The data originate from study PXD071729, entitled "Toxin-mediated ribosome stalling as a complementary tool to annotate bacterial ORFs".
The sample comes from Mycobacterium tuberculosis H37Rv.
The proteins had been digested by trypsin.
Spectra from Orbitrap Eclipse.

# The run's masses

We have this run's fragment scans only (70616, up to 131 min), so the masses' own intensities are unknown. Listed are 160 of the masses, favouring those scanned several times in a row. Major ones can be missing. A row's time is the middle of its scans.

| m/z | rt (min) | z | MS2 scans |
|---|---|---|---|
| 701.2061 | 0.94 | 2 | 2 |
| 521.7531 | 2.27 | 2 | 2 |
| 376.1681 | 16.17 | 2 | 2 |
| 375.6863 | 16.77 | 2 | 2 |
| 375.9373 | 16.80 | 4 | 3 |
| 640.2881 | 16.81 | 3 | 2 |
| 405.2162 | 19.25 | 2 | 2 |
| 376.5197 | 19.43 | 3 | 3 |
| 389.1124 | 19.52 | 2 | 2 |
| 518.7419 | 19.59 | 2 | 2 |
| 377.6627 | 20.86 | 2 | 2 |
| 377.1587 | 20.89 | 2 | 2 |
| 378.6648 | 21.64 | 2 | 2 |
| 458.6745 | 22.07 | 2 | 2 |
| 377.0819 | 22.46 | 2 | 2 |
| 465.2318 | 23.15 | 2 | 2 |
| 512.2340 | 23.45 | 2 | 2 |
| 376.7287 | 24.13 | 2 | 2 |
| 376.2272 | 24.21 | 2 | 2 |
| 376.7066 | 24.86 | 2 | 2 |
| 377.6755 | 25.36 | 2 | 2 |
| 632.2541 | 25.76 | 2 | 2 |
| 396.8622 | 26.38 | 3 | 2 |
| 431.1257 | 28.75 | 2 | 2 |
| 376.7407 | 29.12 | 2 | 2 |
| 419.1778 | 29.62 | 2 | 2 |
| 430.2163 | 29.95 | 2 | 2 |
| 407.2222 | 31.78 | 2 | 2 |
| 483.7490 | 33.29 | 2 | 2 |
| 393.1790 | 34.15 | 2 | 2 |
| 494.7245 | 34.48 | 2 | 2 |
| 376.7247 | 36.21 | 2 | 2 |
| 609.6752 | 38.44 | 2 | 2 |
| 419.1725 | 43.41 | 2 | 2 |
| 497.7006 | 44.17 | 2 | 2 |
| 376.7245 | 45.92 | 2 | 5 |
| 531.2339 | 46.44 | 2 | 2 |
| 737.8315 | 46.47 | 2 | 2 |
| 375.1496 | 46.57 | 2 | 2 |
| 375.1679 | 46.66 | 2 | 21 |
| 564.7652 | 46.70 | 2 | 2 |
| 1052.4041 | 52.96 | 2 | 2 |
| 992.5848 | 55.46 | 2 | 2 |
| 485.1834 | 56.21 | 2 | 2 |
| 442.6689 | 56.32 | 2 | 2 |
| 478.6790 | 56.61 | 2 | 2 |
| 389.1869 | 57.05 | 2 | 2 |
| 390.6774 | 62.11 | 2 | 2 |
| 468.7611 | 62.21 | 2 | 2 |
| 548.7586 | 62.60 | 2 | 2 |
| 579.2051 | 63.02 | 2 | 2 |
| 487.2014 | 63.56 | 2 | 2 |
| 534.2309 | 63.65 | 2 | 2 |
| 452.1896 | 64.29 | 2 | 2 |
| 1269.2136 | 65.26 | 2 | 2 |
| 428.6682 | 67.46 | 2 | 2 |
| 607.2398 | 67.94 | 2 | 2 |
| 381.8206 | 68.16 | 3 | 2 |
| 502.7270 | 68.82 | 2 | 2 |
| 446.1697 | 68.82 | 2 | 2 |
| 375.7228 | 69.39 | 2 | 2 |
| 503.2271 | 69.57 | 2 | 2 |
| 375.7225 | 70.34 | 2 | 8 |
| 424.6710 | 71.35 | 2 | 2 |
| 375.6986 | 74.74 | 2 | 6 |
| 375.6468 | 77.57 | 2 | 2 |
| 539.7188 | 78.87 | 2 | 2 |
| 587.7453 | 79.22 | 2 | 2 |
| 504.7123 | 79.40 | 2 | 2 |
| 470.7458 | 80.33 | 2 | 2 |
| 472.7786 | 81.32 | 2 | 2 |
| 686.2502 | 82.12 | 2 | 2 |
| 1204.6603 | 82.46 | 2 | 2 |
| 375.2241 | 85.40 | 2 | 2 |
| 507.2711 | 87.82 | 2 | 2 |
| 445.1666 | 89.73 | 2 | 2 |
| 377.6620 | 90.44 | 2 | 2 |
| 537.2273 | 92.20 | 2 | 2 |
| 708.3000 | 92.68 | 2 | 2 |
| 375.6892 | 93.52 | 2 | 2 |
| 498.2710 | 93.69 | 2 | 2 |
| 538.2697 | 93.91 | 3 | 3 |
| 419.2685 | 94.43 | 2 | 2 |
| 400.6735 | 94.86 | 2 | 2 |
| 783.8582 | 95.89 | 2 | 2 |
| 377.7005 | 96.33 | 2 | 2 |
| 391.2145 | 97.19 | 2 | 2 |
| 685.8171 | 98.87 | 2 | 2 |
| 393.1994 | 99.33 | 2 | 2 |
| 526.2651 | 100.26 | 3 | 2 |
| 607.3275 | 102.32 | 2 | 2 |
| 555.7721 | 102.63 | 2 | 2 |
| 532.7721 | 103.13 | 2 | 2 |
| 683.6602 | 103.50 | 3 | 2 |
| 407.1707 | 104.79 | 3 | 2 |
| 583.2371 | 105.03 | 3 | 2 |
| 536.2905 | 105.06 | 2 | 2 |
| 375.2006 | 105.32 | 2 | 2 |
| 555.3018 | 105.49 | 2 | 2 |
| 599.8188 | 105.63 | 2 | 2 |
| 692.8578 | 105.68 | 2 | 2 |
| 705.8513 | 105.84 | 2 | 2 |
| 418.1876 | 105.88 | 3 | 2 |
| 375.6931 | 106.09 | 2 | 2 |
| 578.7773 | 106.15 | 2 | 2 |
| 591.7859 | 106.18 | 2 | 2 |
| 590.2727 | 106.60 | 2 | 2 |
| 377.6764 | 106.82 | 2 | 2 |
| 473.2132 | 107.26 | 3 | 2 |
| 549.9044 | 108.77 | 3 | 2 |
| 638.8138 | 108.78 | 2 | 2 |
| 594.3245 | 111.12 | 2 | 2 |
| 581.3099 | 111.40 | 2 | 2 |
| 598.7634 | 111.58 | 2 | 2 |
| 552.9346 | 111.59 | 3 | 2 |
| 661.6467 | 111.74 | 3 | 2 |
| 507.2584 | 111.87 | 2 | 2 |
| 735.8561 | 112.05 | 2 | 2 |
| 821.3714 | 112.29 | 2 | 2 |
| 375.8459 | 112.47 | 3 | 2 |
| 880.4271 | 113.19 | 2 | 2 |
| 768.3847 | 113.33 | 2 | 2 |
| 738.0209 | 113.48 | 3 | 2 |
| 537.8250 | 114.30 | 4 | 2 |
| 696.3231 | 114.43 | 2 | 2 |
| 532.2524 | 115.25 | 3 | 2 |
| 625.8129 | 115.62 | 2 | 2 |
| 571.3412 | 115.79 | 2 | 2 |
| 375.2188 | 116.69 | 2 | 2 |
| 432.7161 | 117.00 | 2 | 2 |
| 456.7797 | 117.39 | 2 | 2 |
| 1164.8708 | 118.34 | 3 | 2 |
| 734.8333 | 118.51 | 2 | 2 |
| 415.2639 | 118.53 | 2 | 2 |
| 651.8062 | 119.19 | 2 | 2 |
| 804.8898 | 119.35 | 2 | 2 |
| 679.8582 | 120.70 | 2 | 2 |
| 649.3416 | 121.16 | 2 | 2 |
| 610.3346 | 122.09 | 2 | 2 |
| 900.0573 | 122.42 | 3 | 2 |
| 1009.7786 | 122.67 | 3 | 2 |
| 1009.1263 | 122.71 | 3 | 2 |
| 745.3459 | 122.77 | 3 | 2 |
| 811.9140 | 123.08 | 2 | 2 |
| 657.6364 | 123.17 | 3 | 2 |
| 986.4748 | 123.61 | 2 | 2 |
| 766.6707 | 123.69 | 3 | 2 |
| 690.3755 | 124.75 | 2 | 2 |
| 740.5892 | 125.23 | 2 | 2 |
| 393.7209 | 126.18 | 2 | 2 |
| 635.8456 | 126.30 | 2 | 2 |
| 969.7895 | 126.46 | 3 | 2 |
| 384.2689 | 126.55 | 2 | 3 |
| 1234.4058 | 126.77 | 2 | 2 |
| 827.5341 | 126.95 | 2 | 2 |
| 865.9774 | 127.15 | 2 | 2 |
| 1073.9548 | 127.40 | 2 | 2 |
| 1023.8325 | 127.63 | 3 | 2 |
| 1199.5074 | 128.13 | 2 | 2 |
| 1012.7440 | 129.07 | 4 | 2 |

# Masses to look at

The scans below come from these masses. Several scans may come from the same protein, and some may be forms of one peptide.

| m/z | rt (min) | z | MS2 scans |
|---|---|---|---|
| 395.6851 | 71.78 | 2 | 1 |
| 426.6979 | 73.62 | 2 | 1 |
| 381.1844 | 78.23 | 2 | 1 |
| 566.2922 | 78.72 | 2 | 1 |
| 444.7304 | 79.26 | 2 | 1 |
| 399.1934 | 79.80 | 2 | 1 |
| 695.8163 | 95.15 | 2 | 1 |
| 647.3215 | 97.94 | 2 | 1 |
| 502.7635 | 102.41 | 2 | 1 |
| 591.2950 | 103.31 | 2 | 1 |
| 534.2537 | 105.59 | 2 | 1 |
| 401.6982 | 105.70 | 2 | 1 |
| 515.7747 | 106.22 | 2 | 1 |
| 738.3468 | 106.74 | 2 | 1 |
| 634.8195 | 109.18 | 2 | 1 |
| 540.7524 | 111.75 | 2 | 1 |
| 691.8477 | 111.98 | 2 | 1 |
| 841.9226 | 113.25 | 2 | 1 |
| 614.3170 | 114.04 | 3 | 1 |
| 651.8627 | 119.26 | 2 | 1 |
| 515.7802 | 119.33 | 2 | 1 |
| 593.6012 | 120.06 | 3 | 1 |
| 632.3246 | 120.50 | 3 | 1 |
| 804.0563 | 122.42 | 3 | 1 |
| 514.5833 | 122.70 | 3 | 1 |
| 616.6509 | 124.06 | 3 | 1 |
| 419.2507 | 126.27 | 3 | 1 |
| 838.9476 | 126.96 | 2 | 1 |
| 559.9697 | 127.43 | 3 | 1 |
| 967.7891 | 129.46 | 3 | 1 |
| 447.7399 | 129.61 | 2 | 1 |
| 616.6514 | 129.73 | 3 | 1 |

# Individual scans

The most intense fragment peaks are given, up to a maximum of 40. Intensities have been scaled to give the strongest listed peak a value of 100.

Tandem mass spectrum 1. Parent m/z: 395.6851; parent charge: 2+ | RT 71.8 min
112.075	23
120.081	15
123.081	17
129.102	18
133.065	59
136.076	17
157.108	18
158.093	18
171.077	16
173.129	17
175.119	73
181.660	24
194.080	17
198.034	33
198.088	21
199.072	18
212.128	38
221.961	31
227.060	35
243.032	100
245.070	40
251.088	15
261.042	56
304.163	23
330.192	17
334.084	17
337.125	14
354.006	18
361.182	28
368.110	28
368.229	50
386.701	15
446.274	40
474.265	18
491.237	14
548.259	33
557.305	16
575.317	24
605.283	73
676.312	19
First choice: GGAGGGMQR
Chance of being right: 99%
Fragment assignments: y1 (175.119) | y4 (491.237) | y5 (548.259) | y6 (605.283) | y7 (676.312) | y1-H2O (157.108) | a3 (158.093)

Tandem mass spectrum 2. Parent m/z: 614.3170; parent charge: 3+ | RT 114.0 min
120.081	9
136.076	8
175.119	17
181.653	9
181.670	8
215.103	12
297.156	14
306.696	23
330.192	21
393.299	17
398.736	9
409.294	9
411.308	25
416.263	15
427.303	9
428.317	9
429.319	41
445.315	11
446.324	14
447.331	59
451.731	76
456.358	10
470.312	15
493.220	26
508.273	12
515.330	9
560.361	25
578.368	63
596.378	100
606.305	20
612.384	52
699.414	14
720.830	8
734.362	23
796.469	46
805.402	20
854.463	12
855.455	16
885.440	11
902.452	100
First choice: GGSLQEVADTSPSPVGAIR
Chance of being right: 90%
Fragment assignments: y1 (175.119) | y4 (416.263) | y5 (515.330) | y6 (612.384) | y6^2+ (306.696) | y7 (699.414) | y8 (796.469) | y8^2+ (398.736) | b4-H2O (297.156)

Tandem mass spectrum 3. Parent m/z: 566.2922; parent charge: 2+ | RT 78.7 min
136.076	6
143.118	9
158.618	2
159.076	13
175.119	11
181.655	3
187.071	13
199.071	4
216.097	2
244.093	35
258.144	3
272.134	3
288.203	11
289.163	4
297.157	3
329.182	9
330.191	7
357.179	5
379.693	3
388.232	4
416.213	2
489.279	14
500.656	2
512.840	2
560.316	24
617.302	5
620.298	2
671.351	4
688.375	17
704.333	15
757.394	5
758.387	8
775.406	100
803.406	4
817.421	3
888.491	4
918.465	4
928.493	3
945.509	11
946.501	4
First choice: DAGISQATVNR
Chance of being right: 99%
Fragment assignments: y1 (175.119) | y2 (289.163) | y3 (388.232) | y4 (489.279) | y5 (560.316) | y6 (688.375) | y7 (775.406) | y8 (888.491) | y9 (945.509) | b2 (187.071) | b3 (244.093) | b4 (357.179) | y2-NH3 (272.134) | y6-NH3 (671.351) | y7-H2O (757.394) | y7-NH3 (758.387) | y7-NH3^2+ (379.693) | y9-NH3 (928.493) | a2 (159.076) | a3 (216.097) | a4 (329.182) | internal GIS (258.144)

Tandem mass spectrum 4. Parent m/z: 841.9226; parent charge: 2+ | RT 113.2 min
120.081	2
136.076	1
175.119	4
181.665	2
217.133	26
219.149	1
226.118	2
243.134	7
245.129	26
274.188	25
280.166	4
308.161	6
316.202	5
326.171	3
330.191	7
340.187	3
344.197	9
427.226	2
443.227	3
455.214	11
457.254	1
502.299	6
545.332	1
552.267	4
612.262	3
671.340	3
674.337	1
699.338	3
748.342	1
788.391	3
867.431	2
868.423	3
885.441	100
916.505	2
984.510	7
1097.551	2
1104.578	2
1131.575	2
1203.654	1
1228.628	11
First choice: [Gln->pyro-Glu]-QTLEPFVPGGGDLDVR
Chance of being right: 99%
Fragment assignments: y1 (175.119) | y2 (274.188) | y4 (502.299) | y8 (788.391) | y9 (885.441) | y9^2+ (443.227) | y10 (984.510) | y11 (1131.575) | y12 (1228.628) | b3 (326.171) | b4 (455.214) | b5 (552.267) | b6 (699.338) | y9-H2O (867.431) | y9-NH3 (868.423) | b3-H2O (308.161) | a6 (671.340) | internal PF-CO (217.133) | internal LE (243.134) | internal PF (245.129) | internal LEP (340.187) | internal PFV (344.197) | imm F (120.081)

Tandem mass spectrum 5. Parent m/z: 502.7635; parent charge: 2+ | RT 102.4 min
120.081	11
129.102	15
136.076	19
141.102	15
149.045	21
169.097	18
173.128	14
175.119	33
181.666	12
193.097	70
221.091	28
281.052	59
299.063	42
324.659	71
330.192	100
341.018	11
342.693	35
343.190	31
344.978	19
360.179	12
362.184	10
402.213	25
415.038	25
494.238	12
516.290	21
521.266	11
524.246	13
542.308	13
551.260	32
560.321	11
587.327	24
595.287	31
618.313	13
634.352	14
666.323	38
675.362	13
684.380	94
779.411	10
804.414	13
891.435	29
First choice: ISEMIQQR
Chance of being right: 90%
Fragment assignments: y1 (175.119) | y5 (675.362) | y6 (804.414) | y7 (891.435) | a2 (173.128)

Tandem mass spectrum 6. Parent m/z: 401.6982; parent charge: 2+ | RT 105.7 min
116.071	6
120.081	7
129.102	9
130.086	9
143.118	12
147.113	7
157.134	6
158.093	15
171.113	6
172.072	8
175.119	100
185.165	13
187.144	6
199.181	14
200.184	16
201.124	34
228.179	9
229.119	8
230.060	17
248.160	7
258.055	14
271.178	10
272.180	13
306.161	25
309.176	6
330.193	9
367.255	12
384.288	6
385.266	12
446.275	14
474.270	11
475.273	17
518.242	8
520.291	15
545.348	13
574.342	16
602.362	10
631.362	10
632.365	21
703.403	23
First choice: NGIPDMR
Chance of being right: 95%
Fragment assignments: y1 (175.119) | y2 (306.161) | y4 (518.242) | b2 (172.072) | y1-NH3 (158.093)

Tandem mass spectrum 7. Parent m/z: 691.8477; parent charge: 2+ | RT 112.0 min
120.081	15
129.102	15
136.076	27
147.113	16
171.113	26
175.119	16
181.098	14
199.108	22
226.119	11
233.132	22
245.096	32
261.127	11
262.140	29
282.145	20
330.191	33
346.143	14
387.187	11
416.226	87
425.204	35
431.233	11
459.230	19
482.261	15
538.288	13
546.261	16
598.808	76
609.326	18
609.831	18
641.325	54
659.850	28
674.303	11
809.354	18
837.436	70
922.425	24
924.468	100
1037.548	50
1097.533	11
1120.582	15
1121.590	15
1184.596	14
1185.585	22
First choice: TPM[Oxidation]ISPTTIYDK
Chance of being right: 99%
Fragment assignments: y1 (147.113) | y2 (262.140) | y3 (425.204) | y4 (538.288) | y7 (837.436) | y8 (924.468) | y9 (1037.548) | y10 (1184.596) | y11^2+ (641.325) | b2 (199.108) | b3 (346.143) | b4 (459.230) | b5 (546.261) | y1-H2O (129.102) | y10-CH4SO (1120.582) | y11-CH4SO^2+ (609.326) | b2-H2O (181.098) | b3-CH4SO (282.145) | b5-CH4SO (482.261) | a2 (171.113) | a4 (431.233) | precursor-CH4SO^2+ (659.850) | internal M[Oxidation]I-CO (233.132) | internal PM[Oxidation] (245.096) | internal M[Oxidation]I (261.127) | internal SPTT (387.187) | imm Y (136.076) | y11-CH4SO^2+ iso1 (609.831) | y10-CH4SO iso1 (1121.590)

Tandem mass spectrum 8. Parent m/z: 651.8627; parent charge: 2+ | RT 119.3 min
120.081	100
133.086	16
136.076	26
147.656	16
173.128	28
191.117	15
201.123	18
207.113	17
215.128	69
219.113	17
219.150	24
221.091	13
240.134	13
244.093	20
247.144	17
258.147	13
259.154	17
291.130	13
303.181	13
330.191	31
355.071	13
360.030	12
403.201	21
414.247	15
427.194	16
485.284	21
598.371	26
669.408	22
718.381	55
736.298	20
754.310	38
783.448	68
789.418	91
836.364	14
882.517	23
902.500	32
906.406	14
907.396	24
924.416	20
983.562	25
First choice: YGVTVNAIAPAAR
Chance of being right: 99%
Fragment assignments: y4 (414.247) | y5 (485.284) | y6 (598.371) | y7 (669.408) | y8 (783.448) | y9 (882.517) | y10 (983.562) | b2 (221.091) | b4-H2O (403.201) | internal APA (240.134) | internal GVT (258.147) | imm Y (136.076)

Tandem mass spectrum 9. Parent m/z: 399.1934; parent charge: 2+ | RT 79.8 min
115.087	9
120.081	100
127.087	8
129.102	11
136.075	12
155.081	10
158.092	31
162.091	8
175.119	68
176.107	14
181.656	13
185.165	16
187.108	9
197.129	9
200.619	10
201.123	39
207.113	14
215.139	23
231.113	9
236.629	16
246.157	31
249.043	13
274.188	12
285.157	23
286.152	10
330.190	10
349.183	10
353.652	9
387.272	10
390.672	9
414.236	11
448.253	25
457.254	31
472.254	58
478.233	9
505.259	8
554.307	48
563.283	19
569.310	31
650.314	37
First choice: FSDVSSR
Chance of being right: 99%
Fragment assignments: y1 (175.119) | y3 (349.183) | y4 (448.253) | y5 (563.283) | y6 (650.314) | y1-NH3 (158.092) | a2 (207.113) | imm F (120.081)

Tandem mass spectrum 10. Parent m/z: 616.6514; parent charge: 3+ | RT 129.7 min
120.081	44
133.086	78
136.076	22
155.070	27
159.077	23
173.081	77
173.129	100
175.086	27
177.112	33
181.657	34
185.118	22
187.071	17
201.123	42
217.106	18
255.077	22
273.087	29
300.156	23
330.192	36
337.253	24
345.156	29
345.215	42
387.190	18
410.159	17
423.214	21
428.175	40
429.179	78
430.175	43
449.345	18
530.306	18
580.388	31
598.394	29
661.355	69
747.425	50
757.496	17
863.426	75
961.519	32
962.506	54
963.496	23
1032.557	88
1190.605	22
First choice: DAITSGIEVVW[Oxidation]TNTPTK
Chance of being right: 40%
Fragment assignments: y3 (345.215) | y6 (661.355) | y7 (863.426) | y8 (962.506) | y10 (1190.605) | b2 (187.071) | b3 (300.156) | y7-H2O^2+ (423.214) | a2 (159.077) | internal SGIE (387.190)

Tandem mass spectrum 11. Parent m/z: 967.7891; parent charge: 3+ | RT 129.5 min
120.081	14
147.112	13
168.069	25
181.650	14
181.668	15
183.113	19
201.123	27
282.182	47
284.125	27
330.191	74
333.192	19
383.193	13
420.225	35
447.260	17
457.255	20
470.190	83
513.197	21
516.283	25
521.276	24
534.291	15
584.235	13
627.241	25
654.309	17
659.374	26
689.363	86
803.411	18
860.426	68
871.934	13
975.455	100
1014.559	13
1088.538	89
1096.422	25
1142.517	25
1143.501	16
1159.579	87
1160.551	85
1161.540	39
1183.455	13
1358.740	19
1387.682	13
First choice: VTVFSPDGGADNPGEADLAIDGNPATSWK
Chance of being right: 99%
Fragment assignments: y1 (147.112) | y2 (333.192) | y3 (420.225) | y4 (521.276) | y6 (689.363) | y7 (803.411) | y9 (975.455) | y10 (1088.538) | y11 (1159.579) | y13 (1387.682) | b2 (201.123) | b4 (447.260) | b5 (534.291) | b9 (860.426) | b2-H2O (183.113) | b3-H2O (282.182) | b5-H2O (516.283) | b12-H2O (1142.517) | b12-NH3 (1143.501) | internal PGE (284.125) | internal PGEAD (470.190) | internal PDGGAD (513.197) | imm F (120.081)

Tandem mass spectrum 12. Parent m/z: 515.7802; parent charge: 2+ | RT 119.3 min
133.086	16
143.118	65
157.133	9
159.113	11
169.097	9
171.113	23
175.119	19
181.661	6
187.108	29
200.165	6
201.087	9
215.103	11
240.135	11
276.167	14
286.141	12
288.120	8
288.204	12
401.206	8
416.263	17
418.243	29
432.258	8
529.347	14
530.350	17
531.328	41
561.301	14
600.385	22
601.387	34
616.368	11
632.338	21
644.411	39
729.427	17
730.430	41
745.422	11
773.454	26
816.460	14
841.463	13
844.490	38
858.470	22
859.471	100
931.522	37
First choice: DVALAGLDTR
Chance of being right: 99%
Fragment assignments: y1 (175.119) | y2 (276.167) | y5 (561.301) | y6 (632.338) | y7 (745.422) | y8 (816.460) | b2 (215.103) | b3 (286.141) | a2 (187.108)
Another precursor seems to contribute: AVEEALQIR, charge 2, m/z 514.79; its peaks: b2 (171.113) | y2 (288.204) | y3 (416.263) | y4 (529.347) | y5 (600.385) | y6 (729.427) | y7 (858.470)

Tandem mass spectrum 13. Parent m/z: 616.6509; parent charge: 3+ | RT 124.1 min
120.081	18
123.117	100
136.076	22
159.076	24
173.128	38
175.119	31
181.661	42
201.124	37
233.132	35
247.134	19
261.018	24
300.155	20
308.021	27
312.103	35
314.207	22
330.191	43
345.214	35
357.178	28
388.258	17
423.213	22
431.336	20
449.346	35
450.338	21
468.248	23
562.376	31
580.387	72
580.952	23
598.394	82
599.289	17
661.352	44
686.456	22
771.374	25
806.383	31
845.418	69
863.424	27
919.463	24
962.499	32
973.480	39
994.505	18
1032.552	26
First choice: DAITSGIEVVW[Oxidation]TNTPTK
Chance of being right: 40%
Fragment assignments: y3 (345.214) | y6 (661.352) | y7 (863.424) | y8 (962.499) | b3 (300.155) | y7-H2O (845.418) | y7-H2O^2+ (423.213) | a2 (159.076)

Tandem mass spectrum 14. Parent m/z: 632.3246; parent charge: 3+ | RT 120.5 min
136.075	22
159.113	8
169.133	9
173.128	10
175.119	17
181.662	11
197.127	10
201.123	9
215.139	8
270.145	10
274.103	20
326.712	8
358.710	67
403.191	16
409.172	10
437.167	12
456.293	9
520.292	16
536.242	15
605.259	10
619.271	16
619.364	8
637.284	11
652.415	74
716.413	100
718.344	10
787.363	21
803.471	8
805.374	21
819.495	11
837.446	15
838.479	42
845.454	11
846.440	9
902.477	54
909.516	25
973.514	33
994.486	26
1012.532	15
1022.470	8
First choice: TGDYVTVSVAGEPVM[Oxidation]VVR
Chance of being right: 99%
Fragment assignments: y1 (175.119) | y4 (520.292) | y5 (619.364) | y6 (716.413) | y6^2+ (358.710) | y7 (845.454) | y8 (902.477) | y9 (973.514) | b3 (274.103) | b4 (437.167) | b6 (637.284) | y4-CH4SO (456.293) | y6-CH4SO (652.415) | y6-CH4SO^2+ (326.712) | y8-CH4SO (838.479) | y9-CH4SO (909.516) | b6-H2O (619.271) | b7-H2O (718.344) | b8-H2O (805.374) | a4 (409.172) | internal PV-CO (169.133) | internal VT-CO (173.128) | internal PV (197.127) | internal VT (201.123) | imm Y (136.075)

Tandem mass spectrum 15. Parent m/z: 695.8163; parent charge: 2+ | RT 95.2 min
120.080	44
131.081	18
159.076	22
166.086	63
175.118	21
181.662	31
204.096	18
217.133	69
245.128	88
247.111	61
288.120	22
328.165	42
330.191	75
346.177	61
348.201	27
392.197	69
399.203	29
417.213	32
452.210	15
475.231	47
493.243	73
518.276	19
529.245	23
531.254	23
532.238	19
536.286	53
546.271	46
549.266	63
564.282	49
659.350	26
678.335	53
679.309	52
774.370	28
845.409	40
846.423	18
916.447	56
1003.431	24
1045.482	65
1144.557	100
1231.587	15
First choice: SAEVDASYAAYDK at M+1
Chance of being right: 40%
Fragment assignments: y9 (1003.431) | b2 (159.076) | b3 (288.120) | y5-H2O (549.266) | a2 (131.081)

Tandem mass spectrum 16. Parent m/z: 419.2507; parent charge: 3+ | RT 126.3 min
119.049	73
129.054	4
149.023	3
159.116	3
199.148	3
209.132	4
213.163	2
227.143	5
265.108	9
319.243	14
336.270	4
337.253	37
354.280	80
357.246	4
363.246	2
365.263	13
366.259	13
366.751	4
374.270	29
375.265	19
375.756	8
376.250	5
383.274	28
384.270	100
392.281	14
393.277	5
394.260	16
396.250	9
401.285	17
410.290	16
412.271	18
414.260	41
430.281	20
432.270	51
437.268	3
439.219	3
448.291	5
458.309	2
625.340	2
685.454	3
First choice: IAEAGGTVVLVAR
Chance of being right: 60%
Fragment assignments: y4 (458.309)

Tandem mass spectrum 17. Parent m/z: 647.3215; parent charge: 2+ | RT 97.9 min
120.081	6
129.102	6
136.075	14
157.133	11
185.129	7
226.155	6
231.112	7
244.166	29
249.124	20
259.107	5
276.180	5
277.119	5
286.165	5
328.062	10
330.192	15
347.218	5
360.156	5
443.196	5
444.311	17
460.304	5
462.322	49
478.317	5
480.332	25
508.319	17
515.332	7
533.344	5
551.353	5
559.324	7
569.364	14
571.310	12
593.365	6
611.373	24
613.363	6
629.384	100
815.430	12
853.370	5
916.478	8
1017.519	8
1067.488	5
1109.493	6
First choice: EFTTSDAQAVPK
Chance of being right: 90%
Fragment assignments: y2 (244.166) | y6 (613.363) | y8 (815.430) | y9 (916.478) | y10 (1017.519) | b2 (277.119) | y1-H2O (129.102) | y2-H2O (226.155) | b2-H2O (259.107) | b3-H2O (360.156) | a2 (249.124) | imm F (120.081)

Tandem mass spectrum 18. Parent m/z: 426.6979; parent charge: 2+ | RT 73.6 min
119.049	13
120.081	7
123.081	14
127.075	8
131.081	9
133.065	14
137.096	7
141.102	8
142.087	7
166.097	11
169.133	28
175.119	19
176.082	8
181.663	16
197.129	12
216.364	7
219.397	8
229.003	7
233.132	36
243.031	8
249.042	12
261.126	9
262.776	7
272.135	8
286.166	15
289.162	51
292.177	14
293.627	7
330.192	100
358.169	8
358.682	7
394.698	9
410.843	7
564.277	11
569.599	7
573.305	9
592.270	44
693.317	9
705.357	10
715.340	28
First choice: M[Oxidation]LSTDNR
Chance of being right: 98%
Fragment assignments: y1 (175.119) | y2 (289.162) | y5 (592.270) | y6 (705.357) | b2 (261.126) | y2-NH3 (272.135) | b2-CH4SO (197.129) | a2 (233.132) | precursor-CH4SO^2+ (394.698)

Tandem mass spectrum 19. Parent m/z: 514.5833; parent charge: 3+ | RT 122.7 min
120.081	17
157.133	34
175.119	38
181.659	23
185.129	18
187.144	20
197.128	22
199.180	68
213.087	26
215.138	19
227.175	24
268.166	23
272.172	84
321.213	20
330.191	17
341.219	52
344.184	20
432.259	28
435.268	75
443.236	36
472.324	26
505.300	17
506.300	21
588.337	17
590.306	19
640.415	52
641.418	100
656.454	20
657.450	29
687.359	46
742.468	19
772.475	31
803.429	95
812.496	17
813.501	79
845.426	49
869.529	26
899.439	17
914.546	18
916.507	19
First choice: DGAGAGTIPDPFGGPGR
Chance of being right: 90%
Fragment assignments: y1 (175.119) | y5 (443.236) | y6 (590.306) | y7 (687.359) | y7^2+ (344.184) | y9 (899.439) | imm F (120.081)

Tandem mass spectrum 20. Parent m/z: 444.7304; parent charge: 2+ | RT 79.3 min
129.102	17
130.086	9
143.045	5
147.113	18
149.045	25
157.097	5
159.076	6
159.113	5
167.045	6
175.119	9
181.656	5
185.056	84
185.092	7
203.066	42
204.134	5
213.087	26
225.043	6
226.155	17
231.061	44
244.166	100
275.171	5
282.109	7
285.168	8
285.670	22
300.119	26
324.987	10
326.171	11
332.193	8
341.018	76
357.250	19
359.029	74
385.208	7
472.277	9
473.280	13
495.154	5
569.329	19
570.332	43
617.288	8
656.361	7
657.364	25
First choice: EQRAEAGK
Chance of being right: 55%
Fragment assignments: y1 (147.113) | y2 (204.134) | y3 (275.171) | y1-H2O (129.102) | y1-NH3 (130.086)
Another precursor seems to contribute: DDSPDLPK, charge 2, m/z 443.71; its peaks: b2 (231.061) | y2 (244.166) | y3 (357.250) | y4 (472.277) | y5 (569.329) | y6 (656.361)

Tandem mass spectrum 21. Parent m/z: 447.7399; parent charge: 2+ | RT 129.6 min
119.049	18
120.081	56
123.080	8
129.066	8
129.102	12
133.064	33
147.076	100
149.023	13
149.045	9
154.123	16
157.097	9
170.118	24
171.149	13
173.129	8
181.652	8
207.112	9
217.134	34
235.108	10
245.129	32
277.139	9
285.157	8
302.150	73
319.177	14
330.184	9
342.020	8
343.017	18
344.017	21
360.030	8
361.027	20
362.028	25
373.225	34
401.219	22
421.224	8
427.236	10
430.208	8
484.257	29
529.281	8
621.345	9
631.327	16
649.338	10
First choice: FSLPFGVGA
Chance of being right: 90%
Fragment assignments: y2 (147.076) | b2 (235.108) | b6 (649.338) | y2-H2O (129.066) | y4-H2O (285.157) | b3-H2O (330.184) | b4-H2O (427.236) | b6-H2O (631.327) | a2 (207.112) | internal PFG (302.150) | internal PFGV (401.219) | imm F (120.081)

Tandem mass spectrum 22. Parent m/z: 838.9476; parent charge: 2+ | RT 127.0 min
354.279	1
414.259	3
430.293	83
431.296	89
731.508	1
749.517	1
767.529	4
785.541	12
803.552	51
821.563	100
First choice: LGAAM[Oxidation]GADVTVLSQSLK
Chance of being right: 60%
Fragment assignments: no ion series assigned

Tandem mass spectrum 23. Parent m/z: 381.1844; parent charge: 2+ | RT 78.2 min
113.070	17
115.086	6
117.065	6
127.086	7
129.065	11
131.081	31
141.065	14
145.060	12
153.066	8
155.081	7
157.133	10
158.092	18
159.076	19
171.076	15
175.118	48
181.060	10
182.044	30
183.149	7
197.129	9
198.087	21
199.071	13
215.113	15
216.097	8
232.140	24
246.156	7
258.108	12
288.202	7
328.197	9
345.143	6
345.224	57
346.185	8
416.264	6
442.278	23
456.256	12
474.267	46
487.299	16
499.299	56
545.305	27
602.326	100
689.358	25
First choice: DM[Oxidation]GPVAR
Chance of being right: 99%
Fragment assignments: y1 (175.118) | y2 (246.156) | y3 (345.224) | y4 (442.278) | y5 (499.299) | y1-NH3 (158.092) | y3-NH3 (328.197) | b2-CH4SO (199.071)
Another precursor seems to contribute: ASGAEIGR, charge 2, m/z 380.70; its peaks: b2 (159.076) | b3 (216.097) | y2 (232.140) | y4 (474.267) | y5 (545.305) | y6 (602.326) | y7 (689.358)

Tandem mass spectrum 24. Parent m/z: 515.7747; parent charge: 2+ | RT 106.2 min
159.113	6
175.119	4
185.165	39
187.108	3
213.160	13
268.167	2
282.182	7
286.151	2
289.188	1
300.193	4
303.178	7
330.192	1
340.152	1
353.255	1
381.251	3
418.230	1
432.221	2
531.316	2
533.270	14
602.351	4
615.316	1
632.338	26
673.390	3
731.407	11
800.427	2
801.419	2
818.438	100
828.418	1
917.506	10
First choice: EDLAAIEAAK
Chance of being right: 90%
Fragment assignments: y3 (289.188) | y4 (418.230) | y5 (531.316) | y6 (602.351) | y7 (673.390) | b3-H2O (340.152)
Another precursor seems to contribute: IVSVVTEQR, charge 2, m/z 515.80; its peaks: y1 (175.119) | b2 (213.160) | b3 (300.193) | y2 (303.178) | y3 (432.221) | y4 (533.270) | y5 (632.338) | y6 (731.407) | y7 (818.438) | y8 (917.506)

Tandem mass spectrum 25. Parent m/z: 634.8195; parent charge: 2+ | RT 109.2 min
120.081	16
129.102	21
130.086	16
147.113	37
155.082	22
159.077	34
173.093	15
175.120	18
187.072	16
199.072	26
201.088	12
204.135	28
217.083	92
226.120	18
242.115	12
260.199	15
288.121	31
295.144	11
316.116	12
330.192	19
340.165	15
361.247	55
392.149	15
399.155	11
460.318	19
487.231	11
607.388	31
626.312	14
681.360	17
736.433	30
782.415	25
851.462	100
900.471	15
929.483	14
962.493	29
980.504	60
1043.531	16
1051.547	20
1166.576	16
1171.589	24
First choice: PGANFTYNSIGK
Chance of being right: 99%
Fragment assignments: y1 (147.113) | y2 (204.135) | y6 (681.360) | y7 (782.415) | y8 (929.483) | y9 (1043.531) | y11 (1171.589) | b2 (155.082) | b3 (226.120) | b4 (340.165) | b5 (487.231) | y1-H2O (129.102) | y1-NH3 (130.086) | precursor-NH3^2+ (626.312) | imm F (120.081)

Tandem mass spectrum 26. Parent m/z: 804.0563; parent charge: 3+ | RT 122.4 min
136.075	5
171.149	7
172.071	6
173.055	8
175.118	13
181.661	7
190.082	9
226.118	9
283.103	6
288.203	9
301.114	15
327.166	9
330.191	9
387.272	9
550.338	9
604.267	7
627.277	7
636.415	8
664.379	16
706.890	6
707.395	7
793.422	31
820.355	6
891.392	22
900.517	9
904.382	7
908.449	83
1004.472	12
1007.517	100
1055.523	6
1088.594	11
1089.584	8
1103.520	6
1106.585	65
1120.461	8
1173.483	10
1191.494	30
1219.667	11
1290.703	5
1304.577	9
First choice: DGQPTQGGYSEAIVVDENYVLR
Chance of being right: 99%
Fragment assignments: y1 (175.118) | y2 (288.203) | y3 (387.272) | y4 (550.338) | y5 (664.379) | y6 (793.422) | y7 (908.449) | y8 (1007.517) | y9 (1106.585) | y10 (1219.667) | y11 (1290.703) | y19^2+ (1055.523) | b2 (173.055) | b3 (301.114) | b6 (627.277) | b9 (904.382) | b11 (1120.461) | b12 (1191.494) | b13 (1304.577) | b3-H2O (283.103) | b12-H2O (1173.483) | internal QP (226.118) | internal QPT (327.166) | imm Y (136.075)

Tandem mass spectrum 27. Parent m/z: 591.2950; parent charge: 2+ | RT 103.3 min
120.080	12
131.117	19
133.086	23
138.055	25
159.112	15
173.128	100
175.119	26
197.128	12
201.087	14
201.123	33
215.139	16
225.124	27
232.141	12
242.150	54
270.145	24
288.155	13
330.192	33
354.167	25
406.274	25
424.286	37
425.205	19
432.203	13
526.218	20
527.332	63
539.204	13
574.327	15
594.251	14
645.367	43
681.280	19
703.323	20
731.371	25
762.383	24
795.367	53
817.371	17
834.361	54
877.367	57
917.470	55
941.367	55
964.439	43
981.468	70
First choice: TVSVSTLM[Oxidation]DGR
Chance of being right: 99%
Fragment assignments: y1 (175.119) | y2 (232.141) | y7 (795.367) | y9 (981.468) | b2 (201.123) | b3 (288.155) | y7-CH4SO (731.371) | y9-CH4SO (917.470) | y9-NH3 (964.439) | b3-H2O (270.145) | a2 (173.128)

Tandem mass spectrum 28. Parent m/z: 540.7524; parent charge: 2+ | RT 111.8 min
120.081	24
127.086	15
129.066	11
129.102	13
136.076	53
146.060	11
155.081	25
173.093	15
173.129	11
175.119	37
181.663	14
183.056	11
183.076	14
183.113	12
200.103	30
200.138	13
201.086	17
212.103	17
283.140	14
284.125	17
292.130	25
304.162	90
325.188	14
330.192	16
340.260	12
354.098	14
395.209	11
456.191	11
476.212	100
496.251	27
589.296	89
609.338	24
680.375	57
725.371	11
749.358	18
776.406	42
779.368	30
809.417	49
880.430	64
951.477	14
First choice: EATW[Trp->Kynurenin]LGDER
Chance of being right: 90%
Fragment assignments: y1 (175.119) | y2 (304.162) | y4 (476.212) | y5 (589.296) | y6 (779.368) | b2 (201.086) | b2-H2O (183.076) | b3-H2O (284.125) | a2 (173.093) | internal TW[Trp->Kynurenin] (292.130)

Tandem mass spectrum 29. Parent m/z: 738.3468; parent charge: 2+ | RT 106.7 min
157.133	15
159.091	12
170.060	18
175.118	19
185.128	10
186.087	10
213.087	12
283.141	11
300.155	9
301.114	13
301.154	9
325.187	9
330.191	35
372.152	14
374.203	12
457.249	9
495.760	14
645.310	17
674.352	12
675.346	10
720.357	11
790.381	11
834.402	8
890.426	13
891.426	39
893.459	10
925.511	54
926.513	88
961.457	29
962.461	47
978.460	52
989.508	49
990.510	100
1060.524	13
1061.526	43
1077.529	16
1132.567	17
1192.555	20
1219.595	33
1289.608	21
First choice: WPDVSGNSQATGTR
Chance of being right: 99%
Fragment assignments: y1 (175.118) | y7 (720.357) | y8 (834.402) | y9 (891.426) | y10 (978.460) | y11 (1077.529) | y12 (1192.555) | y13 (1289.608) | y13^2+ (645.310) | imm W (159.091)

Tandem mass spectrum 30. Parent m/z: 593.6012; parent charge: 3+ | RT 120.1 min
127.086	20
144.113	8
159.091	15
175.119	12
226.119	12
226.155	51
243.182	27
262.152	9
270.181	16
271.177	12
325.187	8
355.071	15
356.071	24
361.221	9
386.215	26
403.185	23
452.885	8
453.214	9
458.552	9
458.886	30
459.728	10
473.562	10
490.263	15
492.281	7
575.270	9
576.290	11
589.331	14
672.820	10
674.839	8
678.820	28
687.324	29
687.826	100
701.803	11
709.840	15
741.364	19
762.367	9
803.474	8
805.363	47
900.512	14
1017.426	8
First choice: YPVEGGGNQDWW[Trp->Kynurenin]PNR
Chance of being right: 40%
Fragment assignments: y1 (175.119) | y3 (386.215) | y4 (576.290) | y5 (762.367) | b10 (1017.426) | imm W (159.091)

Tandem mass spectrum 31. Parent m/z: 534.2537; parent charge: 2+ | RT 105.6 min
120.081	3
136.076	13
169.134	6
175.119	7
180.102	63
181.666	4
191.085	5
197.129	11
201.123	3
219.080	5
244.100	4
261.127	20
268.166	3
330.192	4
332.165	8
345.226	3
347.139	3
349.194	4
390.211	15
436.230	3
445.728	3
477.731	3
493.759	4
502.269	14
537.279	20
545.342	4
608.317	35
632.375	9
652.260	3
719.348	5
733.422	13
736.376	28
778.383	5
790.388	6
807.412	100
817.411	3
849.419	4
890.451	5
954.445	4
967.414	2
First choice: M[Oxidation]AANLDFNR
Chance of being right: 40%
Fragment assignments: y1 (175.119) | y3 (436.230) | y6 (778.383) | y7 (849.419) | b2 (219.080) | a2 (191.085) | imm F (120.081)

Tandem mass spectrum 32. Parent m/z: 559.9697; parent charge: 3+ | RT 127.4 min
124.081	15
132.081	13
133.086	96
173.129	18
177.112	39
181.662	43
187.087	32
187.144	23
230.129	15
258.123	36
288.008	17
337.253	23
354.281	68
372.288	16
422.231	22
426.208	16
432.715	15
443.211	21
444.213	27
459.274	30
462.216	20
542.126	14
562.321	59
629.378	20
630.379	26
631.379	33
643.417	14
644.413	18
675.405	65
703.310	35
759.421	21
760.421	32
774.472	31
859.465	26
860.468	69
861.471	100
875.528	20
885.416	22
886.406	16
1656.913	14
First choice: LGAAM[Oxidation]GADVTVLSQSLK at M+1
Chance of being right: 90%
Fragment assignments: y5 (562.321) | y6 (675.405) | y7 (774.472) | y8 (875.528) | b8 (703.310) | b10-H2O (885.416)

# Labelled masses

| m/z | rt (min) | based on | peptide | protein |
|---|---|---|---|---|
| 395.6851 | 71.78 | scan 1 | GGAGGGMQR | katG |
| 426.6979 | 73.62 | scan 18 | M[Oxidation]LSTDNR | Possible dioxygenase (O53311) |
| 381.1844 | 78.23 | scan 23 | DM[Oxidation]GPVAR | katG |
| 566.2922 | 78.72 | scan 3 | DAGISQATVNR | ptpB |
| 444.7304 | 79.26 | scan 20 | EQRAEAGK (uncertain) | pheS, if the peptide is right |
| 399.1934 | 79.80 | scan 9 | FSDVSSR | menD |
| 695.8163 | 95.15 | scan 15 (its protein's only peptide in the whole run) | SAEVDASYAAYDK at M+1 (only a guess) | mazE5, if the peptide is right (rests on one peptide) |
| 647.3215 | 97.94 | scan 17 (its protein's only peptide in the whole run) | EFTTSDAQAVPK | Conserved protein (O53680) (rests on one peptide) |
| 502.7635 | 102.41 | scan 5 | ISEMIQQR | ptpB |
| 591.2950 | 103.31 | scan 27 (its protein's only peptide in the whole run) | TVSVSTLM[Oxidation]DGR | espD (rests on one peptide) |
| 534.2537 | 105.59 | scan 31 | M[Oxidation]AANLDFNR (only a guess) | Possible dioxygenase (O53311), if the peptide is right |
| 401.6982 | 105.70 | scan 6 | NGIPDMR | pheS |
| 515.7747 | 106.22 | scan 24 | EDLAAIEAAK | Membrane protein (A0A0E8UHZ5) |
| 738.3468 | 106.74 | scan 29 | WPDVSGNSQATGTR | menD |
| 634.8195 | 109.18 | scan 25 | PGANFTYNSIGK | adhC |
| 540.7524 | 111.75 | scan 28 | EATW[Trp->Kynurenin]LGDER | katG |
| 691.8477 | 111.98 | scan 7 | TPM[Oxidation]ISPTTIYDK | Rv1543 |
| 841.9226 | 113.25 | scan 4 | [Gln->pyro-Glu]-QTLEPFVPGGGDLDVR | Possible dioxygenase (O53311) |
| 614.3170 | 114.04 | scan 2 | GGSLQEVADTSPSPVGAIR | mviN |
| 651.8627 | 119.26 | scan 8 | YGVTVNAIAPAAR | Probable short-chain type dehydrogenase/reductase (P71853) |
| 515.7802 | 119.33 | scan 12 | DVALAGLDTR | menD |
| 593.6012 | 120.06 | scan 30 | YPVEGGGNQDWW[Trp->Kynurenin]PNR (only a guess) | katG, if the peptide is right |
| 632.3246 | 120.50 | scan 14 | TGDYVTVSVAGEPVM[Oxidation]VVR | Possible dioxygenase (O53311) |
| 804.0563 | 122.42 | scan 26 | DGQPTQGGYSEAIVVDENYVLR | adhC |
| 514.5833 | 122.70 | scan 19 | DGAGAGTIPDPFGGPGR | katG |
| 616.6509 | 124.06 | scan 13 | DAITSGIEVVW[Oxidation]TNTPTK (only a guess) | katG, if the peptide is right |
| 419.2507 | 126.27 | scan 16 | IAEAGGTVVLVAR (uncertain) | Rv1543, if the peptide is right |
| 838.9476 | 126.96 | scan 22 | LGAAM[Oxidation]GADVTVLSQSLK (uncertain) | adhC, if the peptide is right |
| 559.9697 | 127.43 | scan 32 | LGAAM[Oxidation]GADVTVLSQSLK at M+1 | adhC |
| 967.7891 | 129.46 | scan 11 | VTVFSPDGGADNPGEADLAIDGNPATSWK | mviN |
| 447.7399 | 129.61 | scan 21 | FSLPFGVGA | pheS |
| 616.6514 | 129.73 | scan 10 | DAITSGIEVVW[Oxidation]TNTPTK (only a guess) | katG, if the peptide is right |

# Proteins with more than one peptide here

- Scans 1, 19, 23 and 28: 4 peptides of Catalase-peroxidase (katG, P9WIE5). These scans cover residues 120-128, 201-209, 357-373 and 419-425 of its 740 residues. Scans 10, 13 and 30 may belong here too.
- Scans 2 and 11: 2 peptides of Probable peptidoglycan biosynthesis protein MviN (mviN, P9WJK3). These scans cover residues 792-810 and 1043-1071 of its 1184 residues.
- Scans 3 and 5: 2 peptides of Triple specificity protein phosphatase PtpB (ptpB, I6WXK4). These scans cover residues 203-210 and 259-269 of its 276 residues.
- Scans 4, 14 and 18: 3 peptides of Possible dioxygenase (Rv3161c, O53311). These scans cover residues 1-7, 65-82 and 222-237 of its 382 residues. Scan 31 may belong here too.
- Scans 6 and 21: 2 peptides of Phenylalanine--tRNA ligase alpha subunit (pheS, P9WFU3). These scans cover residues 318-324 and 333-341 of its 341 residues. Scan 20 may belong here too.
- Scans 9, 12 and 29: 3 peptides of 2-succinyl-5-enolpyruvyl-6-hydroxy-3-cyclohexene-1-carboxylate synthase (menD, P9WK11). These scans cover residues 304-317, 382-391 and 485-491 of its 554 residues.
- Scans 25, 26 and 32: 3 peptides of NADP-dependent alcohol dehydrogenase C (adhC, P9WQC5). These scans cover residues 110-143 and 193-209 of its 346 residues. Scan 22 may belong here too.